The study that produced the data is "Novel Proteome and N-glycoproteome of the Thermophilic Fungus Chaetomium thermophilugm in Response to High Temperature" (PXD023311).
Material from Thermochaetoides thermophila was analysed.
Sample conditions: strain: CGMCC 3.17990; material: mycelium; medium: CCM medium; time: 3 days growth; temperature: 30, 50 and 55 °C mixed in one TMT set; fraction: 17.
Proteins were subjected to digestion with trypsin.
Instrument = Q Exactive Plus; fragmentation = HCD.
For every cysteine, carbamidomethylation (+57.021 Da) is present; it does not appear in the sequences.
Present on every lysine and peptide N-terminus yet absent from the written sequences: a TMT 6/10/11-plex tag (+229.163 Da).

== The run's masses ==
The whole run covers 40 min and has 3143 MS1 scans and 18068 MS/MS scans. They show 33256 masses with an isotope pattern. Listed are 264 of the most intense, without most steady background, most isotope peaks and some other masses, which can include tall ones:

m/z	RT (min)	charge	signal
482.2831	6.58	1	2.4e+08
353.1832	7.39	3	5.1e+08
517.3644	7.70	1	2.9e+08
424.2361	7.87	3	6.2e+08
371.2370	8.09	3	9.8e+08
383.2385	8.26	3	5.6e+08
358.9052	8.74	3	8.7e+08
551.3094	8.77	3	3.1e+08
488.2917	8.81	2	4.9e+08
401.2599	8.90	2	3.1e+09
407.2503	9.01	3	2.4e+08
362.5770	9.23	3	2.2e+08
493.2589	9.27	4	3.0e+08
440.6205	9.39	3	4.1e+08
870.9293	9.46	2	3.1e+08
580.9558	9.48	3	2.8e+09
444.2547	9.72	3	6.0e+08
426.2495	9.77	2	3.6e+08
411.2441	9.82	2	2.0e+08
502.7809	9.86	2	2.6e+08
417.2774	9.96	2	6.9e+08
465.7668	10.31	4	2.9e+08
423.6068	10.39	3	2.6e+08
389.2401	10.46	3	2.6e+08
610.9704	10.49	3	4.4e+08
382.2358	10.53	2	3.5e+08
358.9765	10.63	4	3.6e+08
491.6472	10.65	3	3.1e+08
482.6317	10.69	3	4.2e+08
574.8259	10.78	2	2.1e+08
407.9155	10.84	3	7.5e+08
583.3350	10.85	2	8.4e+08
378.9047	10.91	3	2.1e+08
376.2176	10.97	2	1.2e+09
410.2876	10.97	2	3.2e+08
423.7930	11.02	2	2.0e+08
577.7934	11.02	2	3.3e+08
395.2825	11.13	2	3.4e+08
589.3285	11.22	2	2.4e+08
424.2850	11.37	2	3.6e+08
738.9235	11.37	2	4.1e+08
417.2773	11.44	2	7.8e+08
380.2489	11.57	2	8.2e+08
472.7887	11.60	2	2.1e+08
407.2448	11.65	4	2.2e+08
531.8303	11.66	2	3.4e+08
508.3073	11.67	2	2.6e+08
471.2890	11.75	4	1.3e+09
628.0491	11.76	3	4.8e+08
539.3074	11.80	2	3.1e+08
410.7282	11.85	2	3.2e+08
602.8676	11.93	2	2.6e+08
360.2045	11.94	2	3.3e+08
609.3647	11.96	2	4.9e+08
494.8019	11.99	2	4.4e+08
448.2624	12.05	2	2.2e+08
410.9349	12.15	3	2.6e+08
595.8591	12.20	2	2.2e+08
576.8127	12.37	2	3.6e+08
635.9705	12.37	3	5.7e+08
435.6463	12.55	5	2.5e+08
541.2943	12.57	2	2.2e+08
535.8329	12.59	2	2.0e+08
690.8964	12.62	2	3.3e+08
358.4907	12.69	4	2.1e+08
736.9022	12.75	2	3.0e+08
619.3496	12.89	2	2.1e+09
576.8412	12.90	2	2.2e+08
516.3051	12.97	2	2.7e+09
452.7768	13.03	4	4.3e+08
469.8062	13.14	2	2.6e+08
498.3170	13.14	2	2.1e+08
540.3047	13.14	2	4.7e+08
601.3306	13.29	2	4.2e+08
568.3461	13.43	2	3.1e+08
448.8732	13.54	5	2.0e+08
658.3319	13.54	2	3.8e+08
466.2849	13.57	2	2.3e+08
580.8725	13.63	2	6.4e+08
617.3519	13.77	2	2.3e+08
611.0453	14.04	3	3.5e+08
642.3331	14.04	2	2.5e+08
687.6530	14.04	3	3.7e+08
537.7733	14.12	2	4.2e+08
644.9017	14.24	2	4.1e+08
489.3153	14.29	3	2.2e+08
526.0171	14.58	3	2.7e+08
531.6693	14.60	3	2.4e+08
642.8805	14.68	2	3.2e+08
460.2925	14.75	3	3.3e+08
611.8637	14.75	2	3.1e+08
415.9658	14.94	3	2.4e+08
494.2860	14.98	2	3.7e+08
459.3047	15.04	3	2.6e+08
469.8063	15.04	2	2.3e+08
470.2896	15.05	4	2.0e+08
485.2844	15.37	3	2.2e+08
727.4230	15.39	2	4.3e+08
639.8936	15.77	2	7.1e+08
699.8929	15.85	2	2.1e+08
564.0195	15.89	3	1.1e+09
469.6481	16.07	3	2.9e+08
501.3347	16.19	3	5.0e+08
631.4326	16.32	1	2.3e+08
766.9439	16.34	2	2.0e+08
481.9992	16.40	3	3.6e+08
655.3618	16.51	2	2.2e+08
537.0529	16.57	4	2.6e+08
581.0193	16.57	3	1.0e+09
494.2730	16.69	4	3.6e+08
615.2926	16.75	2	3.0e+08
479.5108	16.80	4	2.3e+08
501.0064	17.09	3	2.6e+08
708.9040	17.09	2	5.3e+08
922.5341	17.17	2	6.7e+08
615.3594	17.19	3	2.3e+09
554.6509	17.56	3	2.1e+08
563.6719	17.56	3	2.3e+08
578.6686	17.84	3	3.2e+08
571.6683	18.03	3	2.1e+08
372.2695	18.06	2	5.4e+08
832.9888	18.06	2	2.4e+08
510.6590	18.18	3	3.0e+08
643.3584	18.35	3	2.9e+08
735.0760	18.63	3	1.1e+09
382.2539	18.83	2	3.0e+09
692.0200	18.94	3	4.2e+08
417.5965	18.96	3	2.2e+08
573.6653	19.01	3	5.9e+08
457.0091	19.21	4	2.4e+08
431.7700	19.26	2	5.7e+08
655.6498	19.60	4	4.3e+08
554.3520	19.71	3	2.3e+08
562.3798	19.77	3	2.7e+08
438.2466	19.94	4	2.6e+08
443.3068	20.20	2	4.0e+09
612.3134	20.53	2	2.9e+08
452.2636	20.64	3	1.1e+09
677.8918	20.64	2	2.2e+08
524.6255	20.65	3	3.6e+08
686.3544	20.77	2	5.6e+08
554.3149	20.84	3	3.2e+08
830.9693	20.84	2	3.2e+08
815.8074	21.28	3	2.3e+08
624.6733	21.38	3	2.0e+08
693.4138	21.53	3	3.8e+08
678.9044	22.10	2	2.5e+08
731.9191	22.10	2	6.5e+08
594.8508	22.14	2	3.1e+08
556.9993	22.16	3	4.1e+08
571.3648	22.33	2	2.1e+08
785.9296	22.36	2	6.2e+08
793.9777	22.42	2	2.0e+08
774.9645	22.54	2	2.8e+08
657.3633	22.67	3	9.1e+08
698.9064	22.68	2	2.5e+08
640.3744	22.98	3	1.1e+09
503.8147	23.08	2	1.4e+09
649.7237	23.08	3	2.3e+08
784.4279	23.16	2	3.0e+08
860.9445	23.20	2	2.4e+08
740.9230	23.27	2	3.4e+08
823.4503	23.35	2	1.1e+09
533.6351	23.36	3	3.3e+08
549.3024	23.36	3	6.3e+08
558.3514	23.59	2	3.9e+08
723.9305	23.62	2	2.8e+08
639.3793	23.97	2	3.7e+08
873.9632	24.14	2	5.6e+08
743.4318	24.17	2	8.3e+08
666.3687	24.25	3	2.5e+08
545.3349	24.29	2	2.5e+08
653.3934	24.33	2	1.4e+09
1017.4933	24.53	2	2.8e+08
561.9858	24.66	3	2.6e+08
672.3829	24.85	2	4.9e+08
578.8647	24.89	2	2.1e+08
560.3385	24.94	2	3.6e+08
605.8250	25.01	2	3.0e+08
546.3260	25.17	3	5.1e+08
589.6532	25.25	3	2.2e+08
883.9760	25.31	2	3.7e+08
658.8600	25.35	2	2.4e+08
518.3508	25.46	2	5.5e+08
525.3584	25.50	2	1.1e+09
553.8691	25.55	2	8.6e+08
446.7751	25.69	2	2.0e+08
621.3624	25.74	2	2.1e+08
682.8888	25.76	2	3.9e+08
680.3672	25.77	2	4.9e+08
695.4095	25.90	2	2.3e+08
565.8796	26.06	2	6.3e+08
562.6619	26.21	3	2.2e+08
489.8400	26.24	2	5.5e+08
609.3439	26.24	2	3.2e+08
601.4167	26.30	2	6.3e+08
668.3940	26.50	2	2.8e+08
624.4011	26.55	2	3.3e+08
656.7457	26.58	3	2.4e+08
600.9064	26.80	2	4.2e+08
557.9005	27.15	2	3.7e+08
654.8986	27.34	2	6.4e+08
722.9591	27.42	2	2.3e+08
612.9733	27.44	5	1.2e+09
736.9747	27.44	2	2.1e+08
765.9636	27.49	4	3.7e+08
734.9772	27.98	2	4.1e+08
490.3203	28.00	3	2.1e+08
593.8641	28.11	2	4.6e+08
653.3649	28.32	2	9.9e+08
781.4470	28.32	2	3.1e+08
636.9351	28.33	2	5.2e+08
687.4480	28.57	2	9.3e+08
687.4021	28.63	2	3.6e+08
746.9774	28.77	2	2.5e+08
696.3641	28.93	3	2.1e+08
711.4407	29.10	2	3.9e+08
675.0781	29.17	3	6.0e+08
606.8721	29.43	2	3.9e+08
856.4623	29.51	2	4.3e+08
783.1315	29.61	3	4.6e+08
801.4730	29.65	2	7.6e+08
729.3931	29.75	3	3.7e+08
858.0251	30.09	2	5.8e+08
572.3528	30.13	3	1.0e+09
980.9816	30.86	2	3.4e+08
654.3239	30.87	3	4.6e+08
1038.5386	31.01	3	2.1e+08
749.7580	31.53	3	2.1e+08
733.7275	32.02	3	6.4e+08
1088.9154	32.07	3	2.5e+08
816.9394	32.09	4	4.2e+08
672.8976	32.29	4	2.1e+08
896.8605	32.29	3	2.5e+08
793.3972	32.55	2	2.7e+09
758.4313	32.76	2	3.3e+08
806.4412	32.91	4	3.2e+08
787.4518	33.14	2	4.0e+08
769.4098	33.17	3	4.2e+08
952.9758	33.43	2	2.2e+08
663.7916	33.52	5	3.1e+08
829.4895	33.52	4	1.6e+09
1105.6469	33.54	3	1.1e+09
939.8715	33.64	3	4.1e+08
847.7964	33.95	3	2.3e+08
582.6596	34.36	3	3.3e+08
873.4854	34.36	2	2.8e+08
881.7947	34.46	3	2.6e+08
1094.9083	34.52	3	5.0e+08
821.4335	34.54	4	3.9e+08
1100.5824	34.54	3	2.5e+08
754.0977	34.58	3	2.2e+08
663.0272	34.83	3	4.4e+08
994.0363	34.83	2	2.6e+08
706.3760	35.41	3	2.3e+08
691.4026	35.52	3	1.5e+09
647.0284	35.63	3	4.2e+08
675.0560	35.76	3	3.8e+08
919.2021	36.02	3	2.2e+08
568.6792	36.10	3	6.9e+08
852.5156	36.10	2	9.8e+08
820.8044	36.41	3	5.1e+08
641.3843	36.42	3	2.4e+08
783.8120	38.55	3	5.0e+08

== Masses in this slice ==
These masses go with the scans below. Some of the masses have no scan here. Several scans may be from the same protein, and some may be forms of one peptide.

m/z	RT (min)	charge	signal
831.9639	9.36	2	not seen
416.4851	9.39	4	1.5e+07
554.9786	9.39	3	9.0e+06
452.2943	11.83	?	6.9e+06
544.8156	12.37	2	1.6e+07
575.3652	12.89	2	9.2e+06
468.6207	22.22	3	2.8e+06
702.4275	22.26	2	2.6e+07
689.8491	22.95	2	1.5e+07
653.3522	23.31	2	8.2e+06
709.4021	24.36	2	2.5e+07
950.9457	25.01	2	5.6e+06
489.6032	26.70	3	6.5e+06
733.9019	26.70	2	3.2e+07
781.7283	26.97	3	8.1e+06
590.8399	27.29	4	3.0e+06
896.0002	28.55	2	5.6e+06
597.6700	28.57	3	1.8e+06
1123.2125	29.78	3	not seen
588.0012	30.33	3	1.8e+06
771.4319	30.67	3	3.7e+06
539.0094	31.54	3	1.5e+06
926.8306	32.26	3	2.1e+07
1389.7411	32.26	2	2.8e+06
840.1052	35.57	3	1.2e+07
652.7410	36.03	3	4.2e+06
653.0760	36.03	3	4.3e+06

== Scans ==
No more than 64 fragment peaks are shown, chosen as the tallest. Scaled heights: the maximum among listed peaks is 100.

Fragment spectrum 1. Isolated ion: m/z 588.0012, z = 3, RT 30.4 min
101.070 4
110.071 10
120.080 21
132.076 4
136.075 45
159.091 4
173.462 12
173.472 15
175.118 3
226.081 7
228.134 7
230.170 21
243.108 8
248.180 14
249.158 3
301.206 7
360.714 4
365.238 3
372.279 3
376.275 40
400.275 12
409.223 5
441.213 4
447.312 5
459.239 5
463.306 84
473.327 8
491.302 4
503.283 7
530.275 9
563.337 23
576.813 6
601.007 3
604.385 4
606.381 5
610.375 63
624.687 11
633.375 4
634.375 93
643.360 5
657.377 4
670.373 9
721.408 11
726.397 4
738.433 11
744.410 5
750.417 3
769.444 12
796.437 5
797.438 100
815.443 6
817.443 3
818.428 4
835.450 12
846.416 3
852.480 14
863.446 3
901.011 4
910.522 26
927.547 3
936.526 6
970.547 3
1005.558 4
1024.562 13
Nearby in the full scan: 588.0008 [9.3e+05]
ID: AVYAYLNQFSK [near certain, 99%]
From: Uncharacterized protein (CTHT_0022180, G0S413, Chaetomium thermophilum)
Fragment ions:
m/z 101.070: Q immonium
m/z 120.080: F immonium
m/z 136.075: Y immonium
m/z 228.134: int. LN
m/z 230.170: whole tag
m/z 243.108: int. NQ
m/z 301.206: b1
m/z 360.714: y4-H2O++
m/z 372.279: a2
m/z 376.275: y1
m/z 400.275: b2
m/z 463.306: y2
m/z 563.337: b3
m/z 606.381: a4
m/z 610.375: y3
m/z 634.375: b4
m/z 721.408: y4-NH3
m/z 738.433: y4
m/z 769.444: a5
m/z 797.438: b5
m/z 835.450: y5-NH3
m/z 852.480: y5
m/z 910.522: b6
m/z 1024.562: b7

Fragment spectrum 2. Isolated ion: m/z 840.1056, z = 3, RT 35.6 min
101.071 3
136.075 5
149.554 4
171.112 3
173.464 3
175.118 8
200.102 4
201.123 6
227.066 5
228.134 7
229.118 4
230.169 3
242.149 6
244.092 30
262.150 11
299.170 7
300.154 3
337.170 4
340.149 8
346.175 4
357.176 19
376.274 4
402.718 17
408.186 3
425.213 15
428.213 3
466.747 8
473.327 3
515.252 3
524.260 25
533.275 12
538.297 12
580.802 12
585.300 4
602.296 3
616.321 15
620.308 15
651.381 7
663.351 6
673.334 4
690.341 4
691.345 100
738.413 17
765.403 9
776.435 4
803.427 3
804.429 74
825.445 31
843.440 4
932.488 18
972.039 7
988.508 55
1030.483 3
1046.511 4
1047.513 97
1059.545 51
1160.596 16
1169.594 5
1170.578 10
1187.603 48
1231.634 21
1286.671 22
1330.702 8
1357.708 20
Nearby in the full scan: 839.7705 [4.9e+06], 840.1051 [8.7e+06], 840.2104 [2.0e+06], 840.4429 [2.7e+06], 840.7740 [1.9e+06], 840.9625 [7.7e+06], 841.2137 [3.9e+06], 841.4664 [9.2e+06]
ID: STDSALQDIAVQAYSSLLYSR selected as M+1 [near certain, 99%]
From: Acylphosphatase-like domain-containing protein (CTHT_0009720, G0S0E4, Chaetomium thermophilum)
Fragment ions:
m/z 101.071: Q immonium
m/z 136.075: Y immonium
m/z 171.112: int. AV
m/z 175.118: y1
m/z 200.102: int. QA
m/z 201.123: int. SL
m/z 228.134: int. VQ
m/z 229.118: int. DI
m/z 230.169: whole tag
m/z 242.149: int. LQ
m/z 244.092: int. QD
m/z 262.150: y2
m/z 299.170: int. AVQ
m/z 300.154: int. DIA
m/z 357.176: int. LQD
m/z 408.186: y3-NH3
m/z 425.213: y3
m/z 428.213: int. ALQD
m/z 533.275: b3
m/z 538.297: y4
m/z 585.300: y10-H2O++
m/z 602.296: b4-H2O
m/z 620.308: b4
m/z 651.381: y5
m/z 663.351: a5
m/z 673.334: b5-H2O
m/z 691.345: b5
m/z 738.413: y6
m/z 776.435: a6
m/z 804.429: b6
m/z 825.445: y7
m/z 932.488: b7
m/z 988.508: y8
m/z 1030.483: b8-NH3
m/z 1047.513: b8
m/z 1059.545: y9
m/z 1160.596: b9
m/z 1169.594: y10-H2O
m/z 1170.578: y10-NH3
m/z 1187.603: y10
m/z 1231.634: b10
m/z 1286.671: y11
m/z 1330.702: b11
m/z 1357.708: y12

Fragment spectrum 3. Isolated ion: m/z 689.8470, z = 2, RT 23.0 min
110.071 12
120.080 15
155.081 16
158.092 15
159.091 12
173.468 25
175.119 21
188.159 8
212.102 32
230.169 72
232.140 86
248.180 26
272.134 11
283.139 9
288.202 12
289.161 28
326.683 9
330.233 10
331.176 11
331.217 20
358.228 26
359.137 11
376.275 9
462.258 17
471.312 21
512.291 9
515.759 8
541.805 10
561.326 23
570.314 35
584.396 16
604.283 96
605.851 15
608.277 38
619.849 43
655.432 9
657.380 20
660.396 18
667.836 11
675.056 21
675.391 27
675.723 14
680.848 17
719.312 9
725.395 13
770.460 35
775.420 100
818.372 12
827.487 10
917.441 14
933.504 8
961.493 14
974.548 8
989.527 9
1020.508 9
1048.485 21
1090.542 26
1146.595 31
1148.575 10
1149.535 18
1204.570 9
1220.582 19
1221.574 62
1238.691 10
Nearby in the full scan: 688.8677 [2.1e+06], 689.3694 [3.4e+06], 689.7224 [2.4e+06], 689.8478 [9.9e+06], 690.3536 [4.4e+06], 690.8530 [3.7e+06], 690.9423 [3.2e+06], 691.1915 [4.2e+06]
ID: TMVVDWEGGR [very likely, 90%]
From: ATP-dependent (S)-NAD(P)H-hydrate dehydratase (CTHT_0073020, G0SHQ7, Chaetomium thermophilum)
Fragment ions:
m/z 158.092: y1-NH3
m/z 159.091: W immonium
m/z 175.119: y1
m/z 230.169: whole tag
m/z 232.140: y2
m/z 272.134: y3-NH3
m/z 289.161: y3
m/z 331.217: b1
m/z 462.258: b2
m/z 561.326: b3
m/z 604.283: y5
m/z 660.396: b4
m/z 680.848: prec-H2O++
m/z 719.312: y6
m/z 775.420: b5
m/z 818.372: y7
m/z 917.441: y8
m/z 933.504: a6
m/z 961.493: b6
m/z 1048.485: y9
m/z 1090.542: b7

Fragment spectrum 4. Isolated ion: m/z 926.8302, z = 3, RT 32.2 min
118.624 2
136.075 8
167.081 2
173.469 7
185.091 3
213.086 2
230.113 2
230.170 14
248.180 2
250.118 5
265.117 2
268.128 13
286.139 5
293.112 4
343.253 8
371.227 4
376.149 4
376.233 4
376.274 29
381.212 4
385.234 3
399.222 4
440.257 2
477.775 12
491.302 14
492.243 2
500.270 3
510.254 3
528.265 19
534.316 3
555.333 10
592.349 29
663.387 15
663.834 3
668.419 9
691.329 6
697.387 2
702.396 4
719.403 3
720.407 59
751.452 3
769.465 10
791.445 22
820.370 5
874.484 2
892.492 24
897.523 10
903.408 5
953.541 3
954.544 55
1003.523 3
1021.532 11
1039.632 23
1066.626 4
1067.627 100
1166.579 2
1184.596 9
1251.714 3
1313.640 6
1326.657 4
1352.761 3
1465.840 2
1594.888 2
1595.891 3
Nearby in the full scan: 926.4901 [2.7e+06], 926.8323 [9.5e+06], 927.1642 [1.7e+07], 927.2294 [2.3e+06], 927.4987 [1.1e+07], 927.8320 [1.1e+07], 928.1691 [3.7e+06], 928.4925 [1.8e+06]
ID: LPDLTQGIPSTLEYETAGATDK [near certain, 99%]
From: Mitochondrial import inner membrane translocase subunit TIM50 (CTHT_0074700, G0SI68, Chaetomium thermophilum)
Fragment ions:
m/z 136.075: Y immonium
m/z 167.081: int. PS-H2O
m/z 185.091: int. PS
m/z 213.086: int. PD
m/z 230.113: int. TQ
m/z 230.170: whole tag
m/z 265.117: int. EY-CO
m/z 268.128: int. PST-H2O
m/z 286.139: int. PST
m/z 293.112: int. EY
m/z 343.253: b1
m/z 376.274: y1
m/z 399.222: int. IPST
m/z 491.302: y2
m/z 528.265: int. PSTLE
m/z 555.333: b3
m/z 592.349: y3
m/z 663.387: y4
m/z 668.419: b4
m/z 691.329: int. PSTLEY
m/z 702.396: y5-H2O
m/z 720.407: y5
m/z 751.452: b5-H2O
m/z 769.465: b5
m/z 791.445: y6
m/z 874.484: y7-H2O
m/z 892.492: y7
m/z 897.523: b6
m/z 954.544: b7
m/z 1003.523: y8-H2O
m/z 1021.532: y8
m/z 1039.632: a8
m/z 1067.627: b8
m/z 1166.579: y9-H2O
m/z 1184.596: y9
m/z 1251.714: b10
m/z 1313.640: y10
m/z 1352.761: b11
m/z 1465.840: b12
m/z 1594.888: b13
m/z 1595.891: b13 isotope

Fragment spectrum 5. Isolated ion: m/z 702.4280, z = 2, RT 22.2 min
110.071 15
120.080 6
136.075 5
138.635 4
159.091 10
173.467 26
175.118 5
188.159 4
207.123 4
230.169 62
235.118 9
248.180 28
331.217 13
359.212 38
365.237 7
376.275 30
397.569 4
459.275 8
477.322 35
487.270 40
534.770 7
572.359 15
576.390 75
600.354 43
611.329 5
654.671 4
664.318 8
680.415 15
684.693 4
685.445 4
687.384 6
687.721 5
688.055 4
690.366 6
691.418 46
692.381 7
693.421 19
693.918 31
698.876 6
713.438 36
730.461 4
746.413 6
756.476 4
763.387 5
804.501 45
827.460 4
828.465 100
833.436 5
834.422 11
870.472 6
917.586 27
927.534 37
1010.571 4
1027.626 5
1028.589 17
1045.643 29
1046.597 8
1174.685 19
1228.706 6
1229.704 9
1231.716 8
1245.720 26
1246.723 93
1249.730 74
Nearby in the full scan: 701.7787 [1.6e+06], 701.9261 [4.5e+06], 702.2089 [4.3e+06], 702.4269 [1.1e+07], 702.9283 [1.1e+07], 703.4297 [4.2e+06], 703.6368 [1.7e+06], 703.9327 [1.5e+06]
ID: EQLLDVTK [near certain, 99%]
From: Presequence protease, mitochondrial (CTHT_0066280, G0SGG8, Chaetomium thermophilum)
Fragment ions:
m/z 230.169: whole tag
m/z 331.217: a1
m/z 359.212: b1
m/z 376.275: y1
m/z 459.275: a2
m/z 477.322: y2
m/z 487.270: b2
m/z 572.359: a3
m/z 576.390: y3
m/z 600.354: b3
m/z 685.445: a4
m/z 691.418: y4
m/z 693.421: prec-H2O++
m/z 693.918: prec-NH3++
m/z 713.438: b4
m/z 804.501: y5
m/z 828.465: b5
m/z 917.586: y6
m/z 927.534: b6
m/z 1010.571: b7-H2O
m/z 1027.626: y7-H2O
m/z 1028.589: b7
m/z 1045.643: y7

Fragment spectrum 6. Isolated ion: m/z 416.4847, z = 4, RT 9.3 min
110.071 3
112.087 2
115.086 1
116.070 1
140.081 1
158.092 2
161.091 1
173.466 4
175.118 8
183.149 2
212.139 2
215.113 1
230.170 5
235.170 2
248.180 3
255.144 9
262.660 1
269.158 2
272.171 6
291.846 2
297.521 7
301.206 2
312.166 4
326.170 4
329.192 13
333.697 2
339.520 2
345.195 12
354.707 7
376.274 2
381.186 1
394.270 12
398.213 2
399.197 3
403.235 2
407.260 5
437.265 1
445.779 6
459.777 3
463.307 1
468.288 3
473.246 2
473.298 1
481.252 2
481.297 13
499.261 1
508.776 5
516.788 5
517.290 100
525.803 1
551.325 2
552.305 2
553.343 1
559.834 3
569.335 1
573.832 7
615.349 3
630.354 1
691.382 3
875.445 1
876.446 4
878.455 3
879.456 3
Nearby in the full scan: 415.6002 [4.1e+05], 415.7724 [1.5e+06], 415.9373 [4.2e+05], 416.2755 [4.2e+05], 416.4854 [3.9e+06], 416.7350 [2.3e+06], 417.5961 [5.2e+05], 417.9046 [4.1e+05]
ID: ANHRPIDLTSGPR [near certain, 99%]
From: Presequence protease, mitochondrial (CTHT_0066280, G0SGG8, Chaetomium thermophilum)
Fragment ions:
m/z 110.071: H immonium
m/z 112.087: R-NH3 immonium
m/z 158.092: y1-NH3
m/z 175.118: y1
m/z 230.170: whole tag
m/z 255.144: y2-NH3
m/z 269.158: b5+++
m/z 272.171: y2
m/z 301.206: b1
m/z 312.166: y3-NH3
m/z 326.170: int. PID
m/z 329.192: y3
m/z 345.195: b7+++
m/z 354.707: b4++
m/z 398.213: y4-H2O
m/z 399.197: y4-NH3
m/z 403.235: b5++
m/z 459.777: b6++
m/z 499.261: y5-H2O
m/z 508.776: b7-NH3++
m/z 517.290: b7++
m/z 552.305: b3
m/z 573.832: b8++
m/z 615.349: b9-H2O++
m/z 630.354: y6
m/z 691.382: b4-NH3

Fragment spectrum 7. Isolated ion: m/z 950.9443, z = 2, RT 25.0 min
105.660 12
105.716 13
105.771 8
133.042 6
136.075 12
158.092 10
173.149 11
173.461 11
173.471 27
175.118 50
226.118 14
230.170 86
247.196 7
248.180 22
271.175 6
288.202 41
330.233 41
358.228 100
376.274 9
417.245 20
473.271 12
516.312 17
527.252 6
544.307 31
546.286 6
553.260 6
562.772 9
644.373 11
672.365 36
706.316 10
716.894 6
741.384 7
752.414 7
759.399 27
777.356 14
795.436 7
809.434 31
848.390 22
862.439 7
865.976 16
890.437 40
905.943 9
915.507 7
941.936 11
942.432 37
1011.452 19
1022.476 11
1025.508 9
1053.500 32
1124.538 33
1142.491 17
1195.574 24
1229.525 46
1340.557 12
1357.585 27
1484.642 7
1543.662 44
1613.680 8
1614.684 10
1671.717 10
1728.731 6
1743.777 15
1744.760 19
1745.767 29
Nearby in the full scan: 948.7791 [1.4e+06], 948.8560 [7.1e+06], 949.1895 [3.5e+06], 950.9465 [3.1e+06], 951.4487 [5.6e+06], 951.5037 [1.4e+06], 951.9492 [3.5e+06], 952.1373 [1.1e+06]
ID: QWQSMYAACEELR [near certain, 99%]
From: Large ribosomal subunit protein mL40 (CTHT_0031280, G0S4K0, Chaetomium thermophilum)
Fragment ions:
m/z 133.042: C(cam) immonium
m/z 136.075: Y immonium
m/z 158.092: y1-NH3
m/z 175.118: y1
m/z 230.170: whole tag
m/z 271.175: y2-NH3
m/z 288.202: y2
m/z 330.233: a1
m/z 358.228: b1
m/z 417.245: y3
m/z 516.312: a2
m/z 544.307: b2
m/z 546.286: y4
m/z 644.373: a3
m/z 672.365: b3
m/z 706.316: y5
m/z 741.384: b4-H2O
m/z 759.399: b4
m/z 777.356: y6
m/z 848.390: y7
m/z 862.439: a5
m/z 890.437: b5
m/z 941.936: prec-H2O++
m/z 942.432: prec-NH3++
m/z 1011.452: y8
m/z 1025.508: a6
m/z 1053.500: b6
m/z 1124.538: b7
m/z 1142.491: y9
m/z 1195.574: b8
m/z 1229.525: y10
m/z 1340.557: y11-NH3
m/z 1357.585: y11
m/z 1484.642: b10
m/z 1543.662: y12
m/z 1613.680: b11
m/z 1614.684: b11 isotope

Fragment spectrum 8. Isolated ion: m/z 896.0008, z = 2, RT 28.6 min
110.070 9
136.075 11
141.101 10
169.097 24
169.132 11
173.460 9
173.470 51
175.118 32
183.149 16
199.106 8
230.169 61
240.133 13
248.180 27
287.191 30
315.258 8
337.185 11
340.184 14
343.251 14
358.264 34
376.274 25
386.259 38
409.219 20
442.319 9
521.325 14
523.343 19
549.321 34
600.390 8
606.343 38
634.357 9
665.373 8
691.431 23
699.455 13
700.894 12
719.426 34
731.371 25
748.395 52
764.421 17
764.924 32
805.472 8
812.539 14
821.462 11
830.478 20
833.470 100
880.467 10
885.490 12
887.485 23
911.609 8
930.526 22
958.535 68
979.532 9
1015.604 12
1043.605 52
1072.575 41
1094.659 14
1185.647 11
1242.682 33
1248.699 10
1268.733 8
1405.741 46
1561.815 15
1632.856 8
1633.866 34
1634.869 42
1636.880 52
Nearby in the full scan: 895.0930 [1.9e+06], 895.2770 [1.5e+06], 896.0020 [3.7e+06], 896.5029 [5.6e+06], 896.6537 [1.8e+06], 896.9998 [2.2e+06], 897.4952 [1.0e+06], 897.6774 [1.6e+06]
ID: GVYGLNPIPIEYAR [near certain, 99%]
From: Large ribosomal subunit protein mL40 (CTHT_0031280, G0S4K0, Chaetomium thermophilum)
Fragment ions:
m/z 136.075: Y immonium
m/z 175.118: y1
m/z 230.169: whole tag
m/z 287.191: b1
m/z 340.184: int. PIE
m/z 358.264: a2
m/z 386.259: b2
m/z 409.219: y3
m/z 521.325: a3
m/z 549.321: b3
m/z 606.343: b4
m/z 691.431: a5
m/z 719.426: b5
m/z 731.371: y6-NH3
m/z 748.395: y6
m/z 805.472: a6
m/z 833.470: b6
m/z 887.485: prec-NH3++
m/z 930.526: b7
m/z 958.535: y8
m/z 1015.604: a8
m/z 1043.605: b8
m/z 1072.575: y9
m/z 1242.682: y11
m/z 1405.741: y12

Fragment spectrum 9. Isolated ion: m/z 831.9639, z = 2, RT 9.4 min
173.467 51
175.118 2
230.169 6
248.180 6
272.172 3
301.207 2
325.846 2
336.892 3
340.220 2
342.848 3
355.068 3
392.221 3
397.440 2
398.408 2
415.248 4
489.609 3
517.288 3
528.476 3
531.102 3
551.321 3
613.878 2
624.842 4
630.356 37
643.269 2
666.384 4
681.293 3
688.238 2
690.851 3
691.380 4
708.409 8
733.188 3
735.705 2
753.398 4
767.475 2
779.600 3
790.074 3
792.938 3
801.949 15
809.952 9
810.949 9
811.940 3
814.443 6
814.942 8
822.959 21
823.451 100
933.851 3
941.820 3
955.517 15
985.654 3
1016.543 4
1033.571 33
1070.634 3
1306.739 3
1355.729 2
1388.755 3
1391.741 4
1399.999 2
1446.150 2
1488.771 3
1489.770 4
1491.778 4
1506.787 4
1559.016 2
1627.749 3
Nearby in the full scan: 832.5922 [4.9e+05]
Same neutral mass as scan 6, at another charge and at about the same time. The peaks in common include scan 6's b1, b7++, y1, y2 and y6.
ID: ANHRPIDLTSGPR [near certain, 98%]
From: Presequence protease, mitochondrial (CTHT_0066280, G0SGG8, Chaetomium thermophilum)
Fragment ions:
m/z 175.118: y1
m/z 230.169: whole tag
m/z 272.172: y2
m/z 301.207: b1
m/z 415.248: b2
m/z 517.288: b7++
m/z 624.842: y11++
m/z 630.356: y6
m/z 691.380: b4-NH3
m/z 708.409: b4
m/z 822.959: prec-H2O++
m/z 823.451: prec-NH3++
m/z 955.517: y9
m/z 1016.543: b7-NH3
m/z 1033.571: b7
m/z 1391.741: b11

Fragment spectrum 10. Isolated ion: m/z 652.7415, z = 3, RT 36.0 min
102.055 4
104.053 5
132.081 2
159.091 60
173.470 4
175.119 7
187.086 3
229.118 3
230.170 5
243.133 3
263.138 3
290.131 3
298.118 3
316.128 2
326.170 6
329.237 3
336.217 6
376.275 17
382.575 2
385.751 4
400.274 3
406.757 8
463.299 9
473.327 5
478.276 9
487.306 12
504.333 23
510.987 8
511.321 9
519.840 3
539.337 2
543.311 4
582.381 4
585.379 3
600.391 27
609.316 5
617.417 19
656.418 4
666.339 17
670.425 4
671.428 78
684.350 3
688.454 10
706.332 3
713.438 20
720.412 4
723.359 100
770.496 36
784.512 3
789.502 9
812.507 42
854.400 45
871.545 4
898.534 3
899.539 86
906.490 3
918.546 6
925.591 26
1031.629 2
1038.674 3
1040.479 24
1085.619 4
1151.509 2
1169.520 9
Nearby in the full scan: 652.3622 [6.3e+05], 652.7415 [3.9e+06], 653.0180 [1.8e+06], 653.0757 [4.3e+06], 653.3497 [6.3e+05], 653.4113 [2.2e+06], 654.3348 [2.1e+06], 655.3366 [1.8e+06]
ID: EILAGVILETALQK [near certain, 99%]
From: Putative phosphoinositide binding protein (CTHT_0051170, G0SDB4, Chaetomium thermophilum)
Fragment ions:
m/z 102.055: E immonium
m/z 230.170: whole tag
m/z 336.217: y4-NH3++
m/z 376.275: y1
m/z 487.306: y2-NH3
m/z 504.333: y2
m/z 585.379: b3
m/z 600.391: y3-NH3
m/z 617.417: y3
m/z 656.418: b4
m/z 671.428: y4-NH3
m/z 688.454: y4
m/z 713.438: b5
m/z 784.512: a6
m/z 789.502: y5
m/z 812.507: b6
m/z 918.546: y6
m/z 925.591: b7
m/z 1031.629: y7
m/z 1038.674: b8

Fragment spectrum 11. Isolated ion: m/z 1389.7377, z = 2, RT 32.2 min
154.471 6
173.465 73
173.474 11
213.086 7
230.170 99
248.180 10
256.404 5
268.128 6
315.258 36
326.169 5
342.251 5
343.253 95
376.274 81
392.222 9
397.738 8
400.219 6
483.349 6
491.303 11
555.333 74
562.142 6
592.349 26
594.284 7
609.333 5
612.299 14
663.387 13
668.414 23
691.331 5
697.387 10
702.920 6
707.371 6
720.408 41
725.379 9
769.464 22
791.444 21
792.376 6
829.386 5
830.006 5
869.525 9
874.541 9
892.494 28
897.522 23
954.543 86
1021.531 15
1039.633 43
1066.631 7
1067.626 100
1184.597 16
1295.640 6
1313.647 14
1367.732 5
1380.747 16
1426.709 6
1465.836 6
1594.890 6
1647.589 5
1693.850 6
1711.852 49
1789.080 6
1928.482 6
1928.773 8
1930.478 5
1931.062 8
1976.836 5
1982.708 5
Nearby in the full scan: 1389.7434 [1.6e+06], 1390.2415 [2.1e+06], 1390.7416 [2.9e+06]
The same neutral mass as scan 4, in a different charge state and at about the same time. Recurring here: scan 4's y3, y4, y5, y6, y7, y8, y9 and y10.
ID: LPDLTQGIPSTLEYETAGATDK [near certain, 99%]
From: Mitochondrial import inner membrane translocase subunit TIM50 (CTHT_0074700, G0SI68, Chaetomium thermophilum)
Fragment ions:
m/z 213.086: int. PD
m/z 230.170: whole tag
m/z 315.258: a1
m/z 326.169: int. PDL
m/z 343.253: b1
m/z 376.274: y1
m/z 400.219: int. LTQG
m/z 491.303: y2
m/z 555.333: b3
m/z 592.349: y3
m/z 612.299: int. PDLTQG
m/z 663.387: y4
m/z 668.414: b4
m/z 691.331: int. PSTLEY
m/z 720.408: y5
m/z 769.464: b5
m/z 791.444: y6
m/z 869.525: a6
m/z 892.494: y7
m/z 897.522: b6
m/z 954.543: b7
m/z 1021.531: y8
m/z 1039.633: a8
m/z 1067.626: b8
m/z 1184.597: y9
m/z 1295.640: y10-H2O
m/z 1313.647: y10
m/z 1380.747: prec-H2O++
m/z 1426.709: y11
m/z 1465.836: b12
m/z 1594.890: b13
m/z 1693.850: y14-H2O
m/z 1711.852: y14

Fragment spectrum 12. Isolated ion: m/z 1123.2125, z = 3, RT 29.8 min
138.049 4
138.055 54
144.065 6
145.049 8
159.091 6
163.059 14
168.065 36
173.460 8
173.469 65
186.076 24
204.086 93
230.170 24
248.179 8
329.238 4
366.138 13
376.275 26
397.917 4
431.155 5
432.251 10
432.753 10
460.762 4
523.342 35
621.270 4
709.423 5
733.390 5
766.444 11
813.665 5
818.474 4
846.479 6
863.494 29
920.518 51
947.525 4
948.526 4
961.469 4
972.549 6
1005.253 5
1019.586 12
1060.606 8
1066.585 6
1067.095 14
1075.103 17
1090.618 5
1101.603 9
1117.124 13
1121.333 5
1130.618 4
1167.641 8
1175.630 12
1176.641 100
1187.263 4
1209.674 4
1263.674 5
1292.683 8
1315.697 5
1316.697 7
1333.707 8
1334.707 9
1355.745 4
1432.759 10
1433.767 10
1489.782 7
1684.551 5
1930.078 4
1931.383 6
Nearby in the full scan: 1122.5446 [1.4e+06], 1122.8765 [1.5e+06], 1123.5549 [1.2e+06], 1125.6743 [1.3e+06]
ID: VSN[Glycan:HexNAc2Hex5]ITIDSAVGPGWFK selected as M+2 [very likely, 90%]
From: lytic cellulose monooxygenase (C4-dehydrogenating) (CTHT_0031380, G0S4L0, Chaetomium thermophilum)
Fragment ions:
m/z 138.055: ox HexNAc fragment
m/z 144.065: ox HexNAc fragment
m/z 159.091: W immonium
m/z 168.065: ox HexNAc-2H2O
m/z 186.076: ox HexNAc-H2O
m/z 204.086: ox HexNAc
m/z 230.170: whole tag
m/z 329.238: b1
m/z 366.138: ox HexHexNAc
m/z 376.275: y1
m/z 432.251: y5++
m/z 432.753: y5++ isotope
m/z 460.762: y6++
m/z 523.342: y2
m/z 709.423: y3
m/z 766.444: y4
m/z 863.494: y5
m/z 920.518: y6
m/z 972.549: b7
m/z 1019.586: y7
m/z 1075.103: Y0++
m/z 1090.618: y8
m/z 1130.618: b9
m/z 1176.641: Y1++
m/z 1292.683: y10
m/z 1489.782: y12-NH3

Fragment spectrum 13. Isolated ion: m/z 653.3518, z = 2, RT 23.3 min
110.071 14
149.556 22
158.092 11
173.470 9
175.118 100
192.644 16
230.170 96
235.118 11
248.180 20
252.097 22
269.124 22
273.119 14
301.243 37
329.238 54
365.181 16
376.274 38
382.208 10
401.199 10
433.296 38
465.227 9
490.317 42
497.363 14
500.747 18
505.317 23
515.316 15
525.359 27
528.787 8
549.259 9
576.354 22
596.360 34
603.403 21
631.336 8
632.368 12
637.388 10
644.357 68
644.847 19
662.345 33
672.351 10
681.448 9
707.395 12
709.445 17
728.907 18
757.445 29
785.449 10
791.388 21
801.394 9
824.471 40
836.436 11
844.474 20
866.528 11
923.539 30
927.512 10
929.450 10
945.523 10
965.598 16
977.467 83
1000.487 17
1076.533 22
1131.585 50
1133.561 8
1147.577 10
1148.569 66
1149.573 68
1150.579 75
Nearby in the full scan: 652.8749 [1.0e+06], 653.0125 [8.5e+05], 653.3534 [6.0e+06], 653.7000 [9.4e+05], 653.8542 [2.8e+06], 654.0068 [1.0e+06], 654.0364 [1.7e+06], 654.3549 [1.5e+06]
ID: VWELSTADR [near certain, 99%]
From: Nucleoporin NUP82 (NUP82, G0S4F3, Chaetomium thermophilum)
Fragment ions:
m/z 158.092: y1-NH3
m/z 175.118: y1
m/z 230.170: whole tag
m/z 273.119: y2-NH3
m/z 301.243: a1
m/z 329.238: b1
m/z 515.316: b2
m/z 549.259: y5
m/z 644.357: b3
m/z 662.345: y6
m/z 757.445: b4
m/z 791.388: y7
m/z 844.474: b5
m/z 927.512: b6-H2O
m/z 945.523: b6
m/z 977.467: y8
m/z 1131.585: b8

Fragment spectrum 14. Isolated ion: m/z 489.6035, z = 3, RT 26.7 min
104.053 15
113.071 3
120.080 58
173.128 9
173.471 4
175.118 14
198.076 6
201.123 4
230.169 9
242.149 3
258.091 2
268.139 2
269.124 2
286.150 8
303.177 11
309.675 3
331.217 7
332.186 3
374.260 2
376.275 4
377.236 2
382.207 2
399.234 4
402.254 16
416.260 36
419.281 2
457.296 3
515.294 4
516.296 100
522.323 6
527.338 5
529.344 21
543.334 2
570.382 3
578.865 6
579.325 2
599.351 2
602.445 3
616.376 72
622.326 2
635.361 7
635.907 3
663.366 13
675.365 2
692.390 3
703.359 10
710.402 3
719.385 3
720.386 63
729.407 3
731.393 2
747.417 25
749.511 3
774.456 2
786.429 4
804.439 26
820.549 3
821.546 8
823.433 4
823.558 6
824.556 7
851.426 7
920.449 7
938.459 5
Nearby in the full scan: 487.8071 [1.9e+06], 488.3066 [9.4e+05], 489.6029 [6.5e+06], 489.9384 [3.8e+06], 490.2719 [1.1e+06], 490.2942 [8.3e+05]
ID: TANFGMSLLQR [near certain, 99%]
From: Presequence protease, mitochondrial (CTHT_0066280, G0SGG8, Chaetomium thermophilum)
Fragment ions:
m/z 104.053: M immonium
m/z 120.080: F immonium
m/z 173.128: int. SL-CO
m/z 175.118: y1
m/z 201.123: int. SL
m/z 230.169: whole tag
m/z 242.149: int. LQ
m/z 286.150: y2-NH3
m/z 303.177: y2
m/z 331.217: b1
m/z 374.260: a2
m/z 399.234: y3-NH3
m/z 402.254: b2
m/z 416.260: y3
m/z 516.296: b3
m/z 529.344: y4
m/z 599.351: y5-NH3
m/z 616.376: y5
m/z 663.366: b4
m/z 692.390: a5
m/z 703.359: b5-NH3
m/z 720.386: b5
m/z 729.407: y6-H2O
m/z 747.417: y6
m/z 786.429: y7-H2O
m/z 804.439: y7
m/z 823.433: a6
m/z 851.426: b6
m/z 920.449: b7-H2O
m/z 938.459: b7

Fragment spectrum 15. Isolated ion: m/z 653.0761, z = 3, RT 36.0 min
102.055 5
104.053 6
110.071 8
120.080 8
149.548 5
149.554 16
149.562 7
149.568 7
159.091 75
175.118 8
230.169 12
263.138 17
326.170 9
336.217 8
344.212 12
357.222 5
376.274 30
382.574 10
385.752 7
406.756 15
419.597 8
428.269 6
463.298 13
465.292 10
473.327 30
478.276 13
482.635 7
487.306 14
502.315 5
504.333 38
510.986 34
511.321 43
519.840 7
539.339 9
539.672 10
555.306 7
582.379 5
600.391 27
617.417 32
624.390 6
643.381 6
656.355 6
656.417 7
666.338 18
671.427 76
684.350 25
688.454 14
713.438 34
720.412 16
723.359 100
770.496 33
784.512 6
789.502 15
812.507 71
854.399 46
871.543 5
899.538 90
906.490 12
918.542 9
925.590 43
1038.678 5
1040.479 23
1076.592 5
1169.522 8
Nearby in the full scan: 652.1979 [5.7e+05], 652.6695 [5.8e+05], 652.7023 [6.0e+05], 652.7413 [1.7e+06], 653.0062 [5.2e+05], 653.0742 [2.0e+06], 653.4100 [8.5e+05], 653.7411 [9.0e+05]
ID: EILAGVILETALQK selected as M+1 [near certain, 99%]
From: Putative phosphoinositide binding protein (CTHT_0051170, G0SDB4, Chaetomium thermophilum)
Fragment ions:
m/z 102.055: E immonium
m/z 230.169: whole tag
m/z 336.217: y4-NH3++
m/z 376.274: y1
m/z 487.306: y2-NH3
m/z 504.333: y2
m/z 600.391: y3-NH3
m/z 617.417: y3
m/z 656.417: b4
m/z 671.427: y4-NH3
m/z 688.454: y4
m/z 713.438: b5
m/z 784.512: a6
m/z 789.502: y5
m/z 812.507: b6
m/z 918.542: y6
m/z 925.590: b7
m/z 1038.678: b8

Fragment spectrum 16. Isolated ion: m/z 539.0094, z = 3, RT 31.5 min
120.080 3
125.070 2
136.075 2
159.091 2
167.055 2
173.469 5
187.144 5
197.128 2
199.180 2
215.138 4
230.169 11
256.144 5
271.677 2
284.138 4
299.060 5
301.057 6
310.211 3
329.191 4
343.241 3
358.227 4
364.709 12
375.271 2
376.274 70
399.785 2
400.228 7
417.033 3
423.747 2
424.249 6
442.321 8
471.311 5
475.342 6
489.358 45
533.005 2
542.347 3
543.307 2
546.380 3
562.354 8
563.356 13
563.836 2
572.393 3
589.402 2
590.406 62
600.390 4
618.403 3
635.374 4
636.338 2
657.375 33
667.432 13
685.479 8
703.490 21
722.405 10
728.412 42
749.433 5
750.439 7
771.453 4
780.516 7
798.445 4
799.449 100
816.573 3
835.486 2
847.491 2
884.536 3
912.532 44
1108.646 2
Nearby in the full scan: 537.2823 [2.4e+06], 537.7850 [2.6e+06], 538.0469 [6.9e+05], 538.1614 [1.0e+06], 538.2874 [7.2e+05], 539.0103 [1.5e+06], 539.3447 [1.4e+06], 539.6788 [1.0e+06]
ID: QLADAALLTLK [near certain, 99%]
From: Nudix hydrolase domain-containing protein (CTHT_0040150, G0S8S3, Chaetomium thermophilum)
Fragment ions:
m/z 187.144: int. LT-CO
m/z 197.128: int. LT-H2O
m/z 215.138: int. LT
m/z 230.169: whole tag
m/z 343.241: y4-H2O++
m/z 358.227: b1
m/z 376.274: y1
m/z 399.785: y5-H2O++
m/z 471.311: b2
m/z 489.358: y2
m/z 533.005: prec-H2O+++
m/z 542.347: b3
m/z 572.393: y3-H2O
m/z 590.406: y3
m/z 657.375: b4
m/z 685.479: y4-H2O
m/z 703.490: y4
m/z 728.412: b5
m/z 771.453: a6
m/z 799.449: b6
m/z 816.573: y5
m/z 884.536: a7
m/z 912.532: b7
m/z 1108.646: b9-H2O

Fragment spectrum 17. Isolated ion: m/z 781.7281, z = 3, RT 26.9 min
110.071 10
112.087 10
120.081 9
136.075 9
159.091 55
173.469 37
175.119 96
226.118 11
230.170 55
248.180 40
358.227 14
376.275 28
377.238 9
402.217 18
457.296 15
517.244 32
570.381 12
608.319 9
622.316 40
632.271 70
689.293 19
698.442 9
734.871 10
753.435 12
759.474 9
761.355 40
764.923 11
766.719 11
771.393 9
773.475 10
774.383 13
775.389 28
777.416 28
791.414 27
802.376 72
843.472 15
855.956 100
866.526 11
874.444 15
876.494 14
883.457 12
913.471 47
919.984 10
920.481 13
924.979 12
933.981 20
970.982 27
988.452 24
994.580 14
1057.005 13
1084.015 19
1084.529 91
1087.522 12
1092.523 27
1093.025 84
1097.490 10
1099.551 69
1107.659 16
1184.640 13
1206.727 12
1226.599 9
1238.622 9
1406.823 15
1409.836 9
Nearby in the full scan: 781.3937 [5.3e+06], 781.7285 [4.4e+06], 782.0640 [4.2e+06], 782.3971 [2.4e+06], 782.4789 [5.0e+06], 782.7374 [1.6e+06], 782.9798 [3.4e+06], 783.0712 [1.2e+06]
ID: GDDDGLWVRPQLPSTWDR selected as M+1 [near certain, 99%]
From: Uncharacterized protein (CTHT_0019630, G0S347, Chaetomium thermophilum)
Fragment ions:
m/z 112.087: R-NH3 immonium
m/z 159.091: W immonium
m/z 175.119: y1
m/z 226.118: int. PQ
m/z 230.170: whole tag
m/z 402.217: b2
m/z 517.244: b3
m/z 622.316: b9++
m/z 632.271: b4
m/z 689.293: b5
m/z 734.871: b11++
m/z 761.355: y6
m/z 774.383: a6
m/z 775.389: prec-H2O+++
m/z 791.414: b12++
m/z 802.376: b6
m/z 855.956: y14++
m/z 874.444: y7
m/z 883.457: b14++
m/z 913.471: y15++
m/z 924.979: b15-H2O++
m/z 933.981: b15++
m/z 970.982: y16++
m/z 988.452: b7
m/z 1084.529: b17++
m/z 1087.522: b8
m/z 1099.551: y9
m/z 1226.599: b9-NH3
m/z 1238.622: y10-NH3

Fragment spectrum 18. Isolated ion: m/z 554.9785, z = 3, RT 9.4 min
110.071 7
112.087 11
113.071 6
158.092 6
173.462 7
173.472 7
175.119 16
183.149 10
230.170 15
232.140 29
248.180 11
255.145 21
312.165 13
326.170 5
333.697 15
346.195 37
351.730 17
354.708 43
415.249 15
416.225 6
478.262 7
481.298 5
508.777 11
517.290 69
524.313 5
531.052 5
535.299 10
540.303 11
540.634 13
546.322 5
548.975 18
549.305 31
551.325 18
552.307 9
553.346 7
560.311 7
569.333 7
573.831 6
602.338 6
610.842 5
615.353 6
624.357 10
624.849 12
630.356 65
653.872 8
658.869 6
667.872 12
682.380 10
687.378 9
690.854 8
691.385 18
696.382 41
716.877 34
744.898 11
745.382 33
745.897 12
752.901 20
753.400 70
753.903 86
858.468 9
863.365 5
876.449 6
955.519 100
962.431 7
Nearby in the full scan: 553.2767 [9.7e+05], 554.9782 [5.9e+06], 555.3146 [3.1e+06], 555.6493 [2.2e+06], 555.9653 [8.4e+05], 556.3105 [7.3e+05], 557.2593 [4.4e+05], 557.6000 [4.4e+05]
The same neutral mass as scan 9, in a different charge state and at about the same time. The peaks in common include that scan's b2, b7++, y1, y6 and y9.
ID: ANHRPIDLTSGPR [near certain, 99%]
From: Presequence protease, mitochondrial (CTHT_0066280, G0SGG8, Chaetomium thermophilum)
Fragment ions:
m/z 110.071: H immonium
m/z 112.087: R-NH3 immonium
m/z 158.092: y1-NH3
m/z 175.119: y1
m/z 230.170: whole tag
m/z 255.145: y2-NH3
m/z 312.165: y3-NH3
m/z 326.170: int. PID
m/z 346.195: b4-NH3++
m/z 354.708: b4++
m/z 415.249: b2
m/z 416.225: y4
m/z 478.262: y9++
m/z 508.777: b7-NH3++
m/z 517.290: b7++
m/z 524.313: a3
m/z 540.303: int. PIDLT
m/z 548.975: prec-H2O+++
m/z 549.305: prec-NH3+++
m/z 552.307: b3
m/z 573.831: b8++
m/z 615.353: b9-H2O++
m/z 624.357: b9++
m/z 630.356: y6
m/z 658.869: b10-H2O++
m/z 667.872: b10++
m/z 687.378: b11-H2O++
m/z 691.385: b4-NH3
m/z 696.382: b11++
m/z 745.382: y7
m/z 858.468: y8
m/z 955.519: y9

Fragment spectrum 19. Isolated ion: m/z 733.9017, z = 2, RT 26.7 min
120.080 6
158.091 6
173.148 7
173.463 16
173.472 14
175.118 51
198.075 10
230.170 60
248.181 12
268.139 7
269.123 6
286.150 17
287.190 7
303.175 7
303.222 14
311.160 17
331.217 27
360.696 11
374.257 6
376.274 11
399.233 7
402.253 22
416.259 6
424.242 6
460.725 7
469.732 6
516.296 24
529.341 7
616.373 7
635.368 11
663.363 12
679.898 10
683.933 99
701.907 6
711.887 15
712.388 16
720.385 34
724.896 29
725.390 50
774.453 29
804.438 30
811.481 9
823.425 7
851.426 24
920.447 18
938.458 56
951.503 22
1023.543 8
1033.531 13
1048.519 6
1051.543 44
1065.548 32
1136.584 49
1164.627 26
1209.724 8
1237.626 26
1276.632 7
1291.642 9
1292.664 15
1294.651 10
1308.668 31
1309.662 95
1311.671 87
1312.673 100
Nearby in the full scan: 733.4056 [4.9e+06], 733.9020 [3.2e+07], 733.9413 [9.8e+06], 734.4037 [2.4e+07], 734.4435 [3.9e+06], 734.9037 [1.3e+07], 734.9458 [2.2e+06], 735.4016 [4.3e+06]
Same neutral mass as scan 14, in a different charge state and at about the same time. The peaks in common include that scan's b6, b7, y1, y2, y3, y4, y5 and y7.
ID: TANFGMSLLQR [near certain, 99%]
From: Presequence protease, mitochondrial (CTHT_0066280, G0SGG8, Chaetomium thermophilum)
Fragment ions:
m/z 120.080: F immonium
m/z 158.091: y1-NH3
m/z 175.118: y1
m/z 230.170: whole tag
m/z 286.150: y2-NH3
m/z 303.175: y2
m/z 303.222: a1
m/z 331.217: b1
m/z 374.257: a2
m/z 399.233: y3-NH3
m/z 402.253: b2
m/z 416.259: y3
m/z 516.296: b3
m/z 529.341: y4
m/z 616.373: y5
m/z 635.368: a4
m/z 663.363: b4
m/z 720.385: b5
m/z 724.896: prec-H2O++
m/z 725.390: prec-NH3++
m/z 804.438: y7
m/z 823.425: a6
m/z 851.426: b6
m/z 920.447: b7-H2O
m/z 938.458: b7
m/z 951.503: y8
m/z 1023.543: a8
m/z 1033.531: b8-H2O
m/z 1048.519: y9-NH3
m/z 1051.543: b8
m/z 1065.548: y9
m/z 1136.584: y10
m/z 1164.627: b9

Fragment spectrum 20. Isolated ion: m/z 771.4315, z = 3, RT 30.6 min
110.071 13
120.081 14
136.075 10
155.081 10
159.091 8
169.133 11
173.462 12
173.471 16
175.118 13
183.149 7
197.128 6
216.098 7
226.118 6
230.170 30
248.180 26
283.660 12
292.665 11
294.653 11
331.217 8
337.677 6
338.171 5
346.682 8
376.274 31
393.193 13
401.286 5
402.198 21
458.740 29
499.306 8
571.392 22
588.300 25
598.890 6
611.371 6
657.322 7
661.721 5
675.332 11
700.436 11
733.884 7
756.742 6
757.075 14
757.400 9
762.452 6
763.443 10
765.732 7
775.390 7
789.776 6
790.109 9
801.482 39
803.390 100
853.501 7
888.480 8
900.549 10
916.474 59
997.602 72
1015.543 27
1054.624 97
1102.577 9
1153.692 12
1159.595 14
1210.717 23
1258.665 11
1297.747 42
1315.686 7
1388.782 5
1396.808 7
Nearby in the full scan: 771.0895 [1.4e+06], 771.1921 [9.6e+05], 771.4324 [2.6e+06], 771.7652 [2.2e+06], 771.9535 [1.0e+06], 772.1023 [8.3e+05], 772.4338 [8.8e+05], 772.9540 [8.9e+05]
ID: TPCSQLVSGVGPVTEGLILR [near certain, 99%]
From: Uncharacterized protein (CTHT_0022180, G0S413, Chaetomium thermophilum)
Fragment ions:
m/z 155.081: int. GP
m/z 169.133: int. PV-CO
m/z 175.118: y1
m/z 197.128: int. PV
m/z 216.098: int. SQ
m/z 230.170: whole tag
m/z 331.217: b1
m/z 401.286: y3
m/z 499.306: y9++
m/z 571.392: y5
m/z 588.300: b3
m/z 657.322: b4-H2O
m/z 675.332: b4
m/z 700.436: y6
m/z 775.390: a5
m/z 801.482: y7
m/z 803.390: b5
m/z 888.480: a6
m/z 900.549: y8
m/z 916.474: b6
m/z 997.602: y9
m/z 1015.543: b7
m/z 1054.624: y10
m/z 1102.577: b8
m/z 1153.692: y11
m/z 1159.595: b9
m/z 1210.717: y12
m/z 1258.665: b10
m/z 1297.747: y13
m/z 1315.686: b11
m/z 1396.808: y14

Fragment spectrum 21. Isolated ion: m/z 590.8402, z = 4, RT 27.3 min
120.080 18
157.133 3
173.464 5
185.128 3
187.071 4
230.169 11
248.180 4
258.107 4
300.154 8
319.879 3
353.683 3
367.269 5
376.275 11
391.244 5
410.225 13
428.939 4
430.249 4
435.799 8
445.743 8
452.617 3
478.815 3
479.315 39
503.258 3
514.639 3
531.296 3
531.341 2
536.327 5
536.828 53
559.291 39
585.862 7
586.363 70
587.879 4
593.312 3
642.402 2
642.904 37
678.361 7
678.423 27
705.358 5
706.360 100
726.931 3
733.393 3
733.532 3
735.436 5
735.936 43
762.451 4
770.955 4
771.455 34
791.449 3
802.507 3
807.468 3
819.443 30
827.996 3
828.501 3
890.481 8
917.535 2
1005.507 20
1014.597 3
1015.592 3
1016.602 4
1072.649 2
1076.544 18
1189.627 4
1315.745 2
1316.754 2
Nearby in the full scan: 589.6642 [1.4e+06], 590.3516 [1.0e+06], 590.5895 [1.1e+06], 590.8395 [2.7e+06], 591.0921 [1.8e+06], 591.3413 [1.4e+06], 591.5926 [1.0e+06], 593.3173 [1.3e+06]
ID: AEEFLADALVDSHKK [near certain, 99%]
From: RAD50-interacting protein 1 (CTHT_0016280, G0S279, Chaetomium thermophilum)
Fragment ions:
m/z 120.080: F immonium
m/z 157.133: int. LA-CO
m/z 185.128: int. LA
m/z 187.071: int. AD
m/z 230.169: whole tag
m/z 258.107: int. ADA
m/z 300.154: int. LAD
m/z 319.879: y4+++
m/z 367.269: y2++
m/z 376.275: y1
m/z 391.244: y6+++
m/z 428.939: y7+++
m/z 430.249: b2
m/z 435.799: y3++
m/z 452.617: y8+++
m/z 479.315: y4++
m/z 514.639: y10+++
m/z 531.296: a3
m/z 536.828: y5++
m/z 559.291: b3
m/z 586.363: y6++
m/z 642.904: y7++
m/z 678.361: a4
m/z 678.423: y8++
m/z 706.360: b4
m/z 726.931: y9-H2O++
m/z 733.532: y2
m/z 735.936: y9++
m/z 762.451: y10-H2O++
m/z 771.455: y10++
m/z 791.449: a5
m/z 819.443: b5
m/z 827.996: y11++
m/z 828.501: y11++ isotope
m/z 890.481: b6
m/z 1005.507: b7
m/z 1072.649: y5
m/z 1076.544: b8
m/z 1189.627: b9

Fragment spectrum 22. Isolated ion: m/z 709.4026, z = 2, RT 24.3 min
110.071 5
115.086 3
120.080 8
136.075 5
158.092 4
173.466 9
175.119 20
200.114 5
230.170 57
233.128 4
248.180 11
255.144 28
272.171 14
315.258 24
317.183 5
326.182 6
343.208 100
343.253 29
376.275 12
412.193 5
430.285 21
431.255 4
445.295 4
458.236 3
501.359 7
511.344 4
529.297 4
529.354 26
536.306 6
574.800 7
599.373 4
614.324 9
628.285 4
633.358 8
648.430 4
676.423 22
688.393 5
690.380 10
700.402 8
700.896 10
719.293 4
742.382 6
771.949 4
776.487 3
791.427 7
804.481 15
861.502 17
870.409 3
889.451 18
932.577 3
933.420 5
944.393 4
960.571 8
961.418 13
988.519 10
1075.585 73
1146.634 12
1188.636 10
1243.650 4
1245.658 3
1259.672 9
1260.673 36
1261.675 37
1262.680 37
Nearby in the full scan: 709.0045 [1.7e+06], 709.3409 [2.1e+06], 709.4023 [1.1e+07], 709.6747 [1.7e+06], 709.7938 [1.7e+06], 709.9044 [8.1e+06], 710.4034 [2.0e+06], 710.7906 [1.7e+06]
ID: ISVFQGVDAPR [near certain, 99%]
From: Presequence protease, mitochondrial (CTHT_0066280, G0SGG8, Chaetomium thermophilum)
Fragment ions:
m/z 120.080: F immonium
m/z 158.092: y1-NH3
m/z 175.119: y1
m/z 230.170: whole tag
m/z 255.144: y2-NH3
m/z 272.171: y2
m/z 315.258: a1
m/z 326.182: y3-NH3
m/z 343.208: y3
m/z 343.253: b1
m/z 430.285: b2
m/z 458.236: y4
m/z 501.359: a3
m/z 511.344: b3-H2O
m/z 529.354: b3
m/z 614.324: y6
m/z 648.430: a4
m/z 676.423: b4
m/z 700.402: prec-H2O++
m/z 700.896: prec-NH3++
m/z 742.382: y7
m/z 776.487: a5
m/z 804.481: b5
m/z 861.502: b6
m/z 889.451: y8
m/z 932.577: a7
m/z 960.571: b7
m/z 988.519: y9
m/z 1146.634: b9

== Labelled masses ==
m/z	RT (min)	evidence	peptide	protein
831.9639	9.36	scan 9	ANHRPIDLTSGPR	Presequence protease, mitochondrial (G0SGG8)
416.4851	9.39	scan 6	ANHRPIDLTSGPR	Presequence protease, mitochondrial (G0SGG8)
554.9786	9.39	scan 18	ANHRPIDLTSGPR	Presequence protease, mitochondrial (G0SGG8)
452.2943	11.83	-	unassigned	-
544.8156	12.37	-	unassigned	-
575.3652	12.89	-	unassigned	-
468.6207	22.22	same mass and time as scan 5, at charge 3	EQLLDVTK	Presequence protease, mitochondrial (G0SGG8)
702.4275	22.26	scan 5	EQLLDVTK	Presequence protease, mitochondrial (G0SGG8)
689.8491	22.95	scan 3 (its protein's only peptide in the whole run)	TMVVDWEGGR	ATP-dependent (S)-NAD(P)H-hydrate dehydratase (G0SHQ7) (rests on one peptide)
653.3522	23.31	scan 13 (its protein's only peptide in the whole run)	VWELSTADR	NUP82 (rests on one peptide)
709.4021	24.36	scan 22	ISVFQGVDAPR	Presequence protease, mitochondrial (G0SGG8)
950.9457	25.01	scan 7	QWQSMYAACEELR	Large ribosomal subunit protein mL40 (G0S4K0)
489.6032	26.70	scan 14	TANFGMSLLQR	Presequence protease, mitochondrial (G0SGG8)
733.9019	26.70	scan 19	TANFGMSLLQR	Presequence protease, mitochondrial (G0SGG8)
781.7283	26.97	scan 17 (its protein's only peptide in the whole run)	GDDDGLWVRPQLPSTWDR selected as M+1	Uncharacterized protein (G0S347) (rests on one peptide)
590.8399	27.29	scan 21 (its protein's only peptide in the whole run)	AEEFLADALVDSHKK	RAD50-interacting protein 1 (G0S279) (rests on one peptide)
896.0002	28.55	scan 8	GVYGLNPIPIEYAR	Large ribosomal subunit protein mL40 (G0S4K0)
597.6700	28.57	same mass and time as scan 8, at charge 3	GVYGLNPIPIEYAR	Large ribosomal subunit protein mL40 (G0S4K0)
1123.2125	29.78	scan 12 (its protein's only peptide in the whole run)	VSN[Glycan:HexNAc2Hex5]ITIDSAVGPGWFK selected as M+2	lytic cellulose monooxygenase (C4-dehydrogenating) (G0S4L0) (rests on one peptide)
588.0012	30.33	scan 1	AVYAYLNQFSK	Uncharacterized protein (G0S413)
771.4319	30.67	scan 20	TPCSQLVSGVGPVTEGLILR	Uncharacterized protein (G0S413)
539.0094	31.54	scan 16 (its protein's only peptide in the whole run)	QLADAALLTLK	Nudix hydrolase domain-containing protein (G0S8S3) (rests on one peptide)
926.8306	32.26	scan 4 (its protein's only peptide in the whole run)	LPDLTQGIPSTLEYETAGATDK	Mitochondrial import inner membrane translocase subunit TIM50 (G0SI68) (rests on one peptide)
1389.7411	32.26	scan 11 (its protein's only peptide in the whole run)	LPDLTQGIPSTLEYETAGATDK	Mitochondrial import inner membrane translocase subunit TIM50 (G0SI68) (rests on one peptide)
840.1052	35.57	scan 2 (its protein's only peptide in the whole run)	STDSALQDIAVQAYSSLLYSR selected as M+1	Acylphosphatase-like domain-containing protein (G0S0E4) (rests on one peptide)
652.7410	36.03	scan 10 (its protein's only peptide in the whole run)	EILAGVILETALQK	Putative phosphoinositide binding protein (G0SDB4) (rests on one peptide)
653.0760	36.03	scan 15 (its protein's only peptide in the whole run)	EILAGVILETALQK selected as M+1	Putative phosphoinositide binding protein (G0SDB4) (rests on one peptide)

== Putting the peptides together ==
- Scans 1 and 20: 2 peptides of Uncharacterized protein (CTHT_0022180, G0S413, Chaetomium thermophilum). These scans cover residues 1074-1104 of its 1286 residues.
- Scans 5, 6, 9, 14, 18, 19 and 22: 4 peptides of Presequence protease, mitochondrial (CTHT_0066280, G0SGG8, Chaetomium thermophilum). These scans cover residues 281-293, 425-435, 922-932 and 956-963 of its 1011 residues.
- Scans 7 and 8: 2 peptides of Large ribosomal subunit protein mL40 (CTHT_0031280, G0S4K0, Chaetomium thermophilum). These scans cover residues 127-139 and 161-174 of its 191 residues.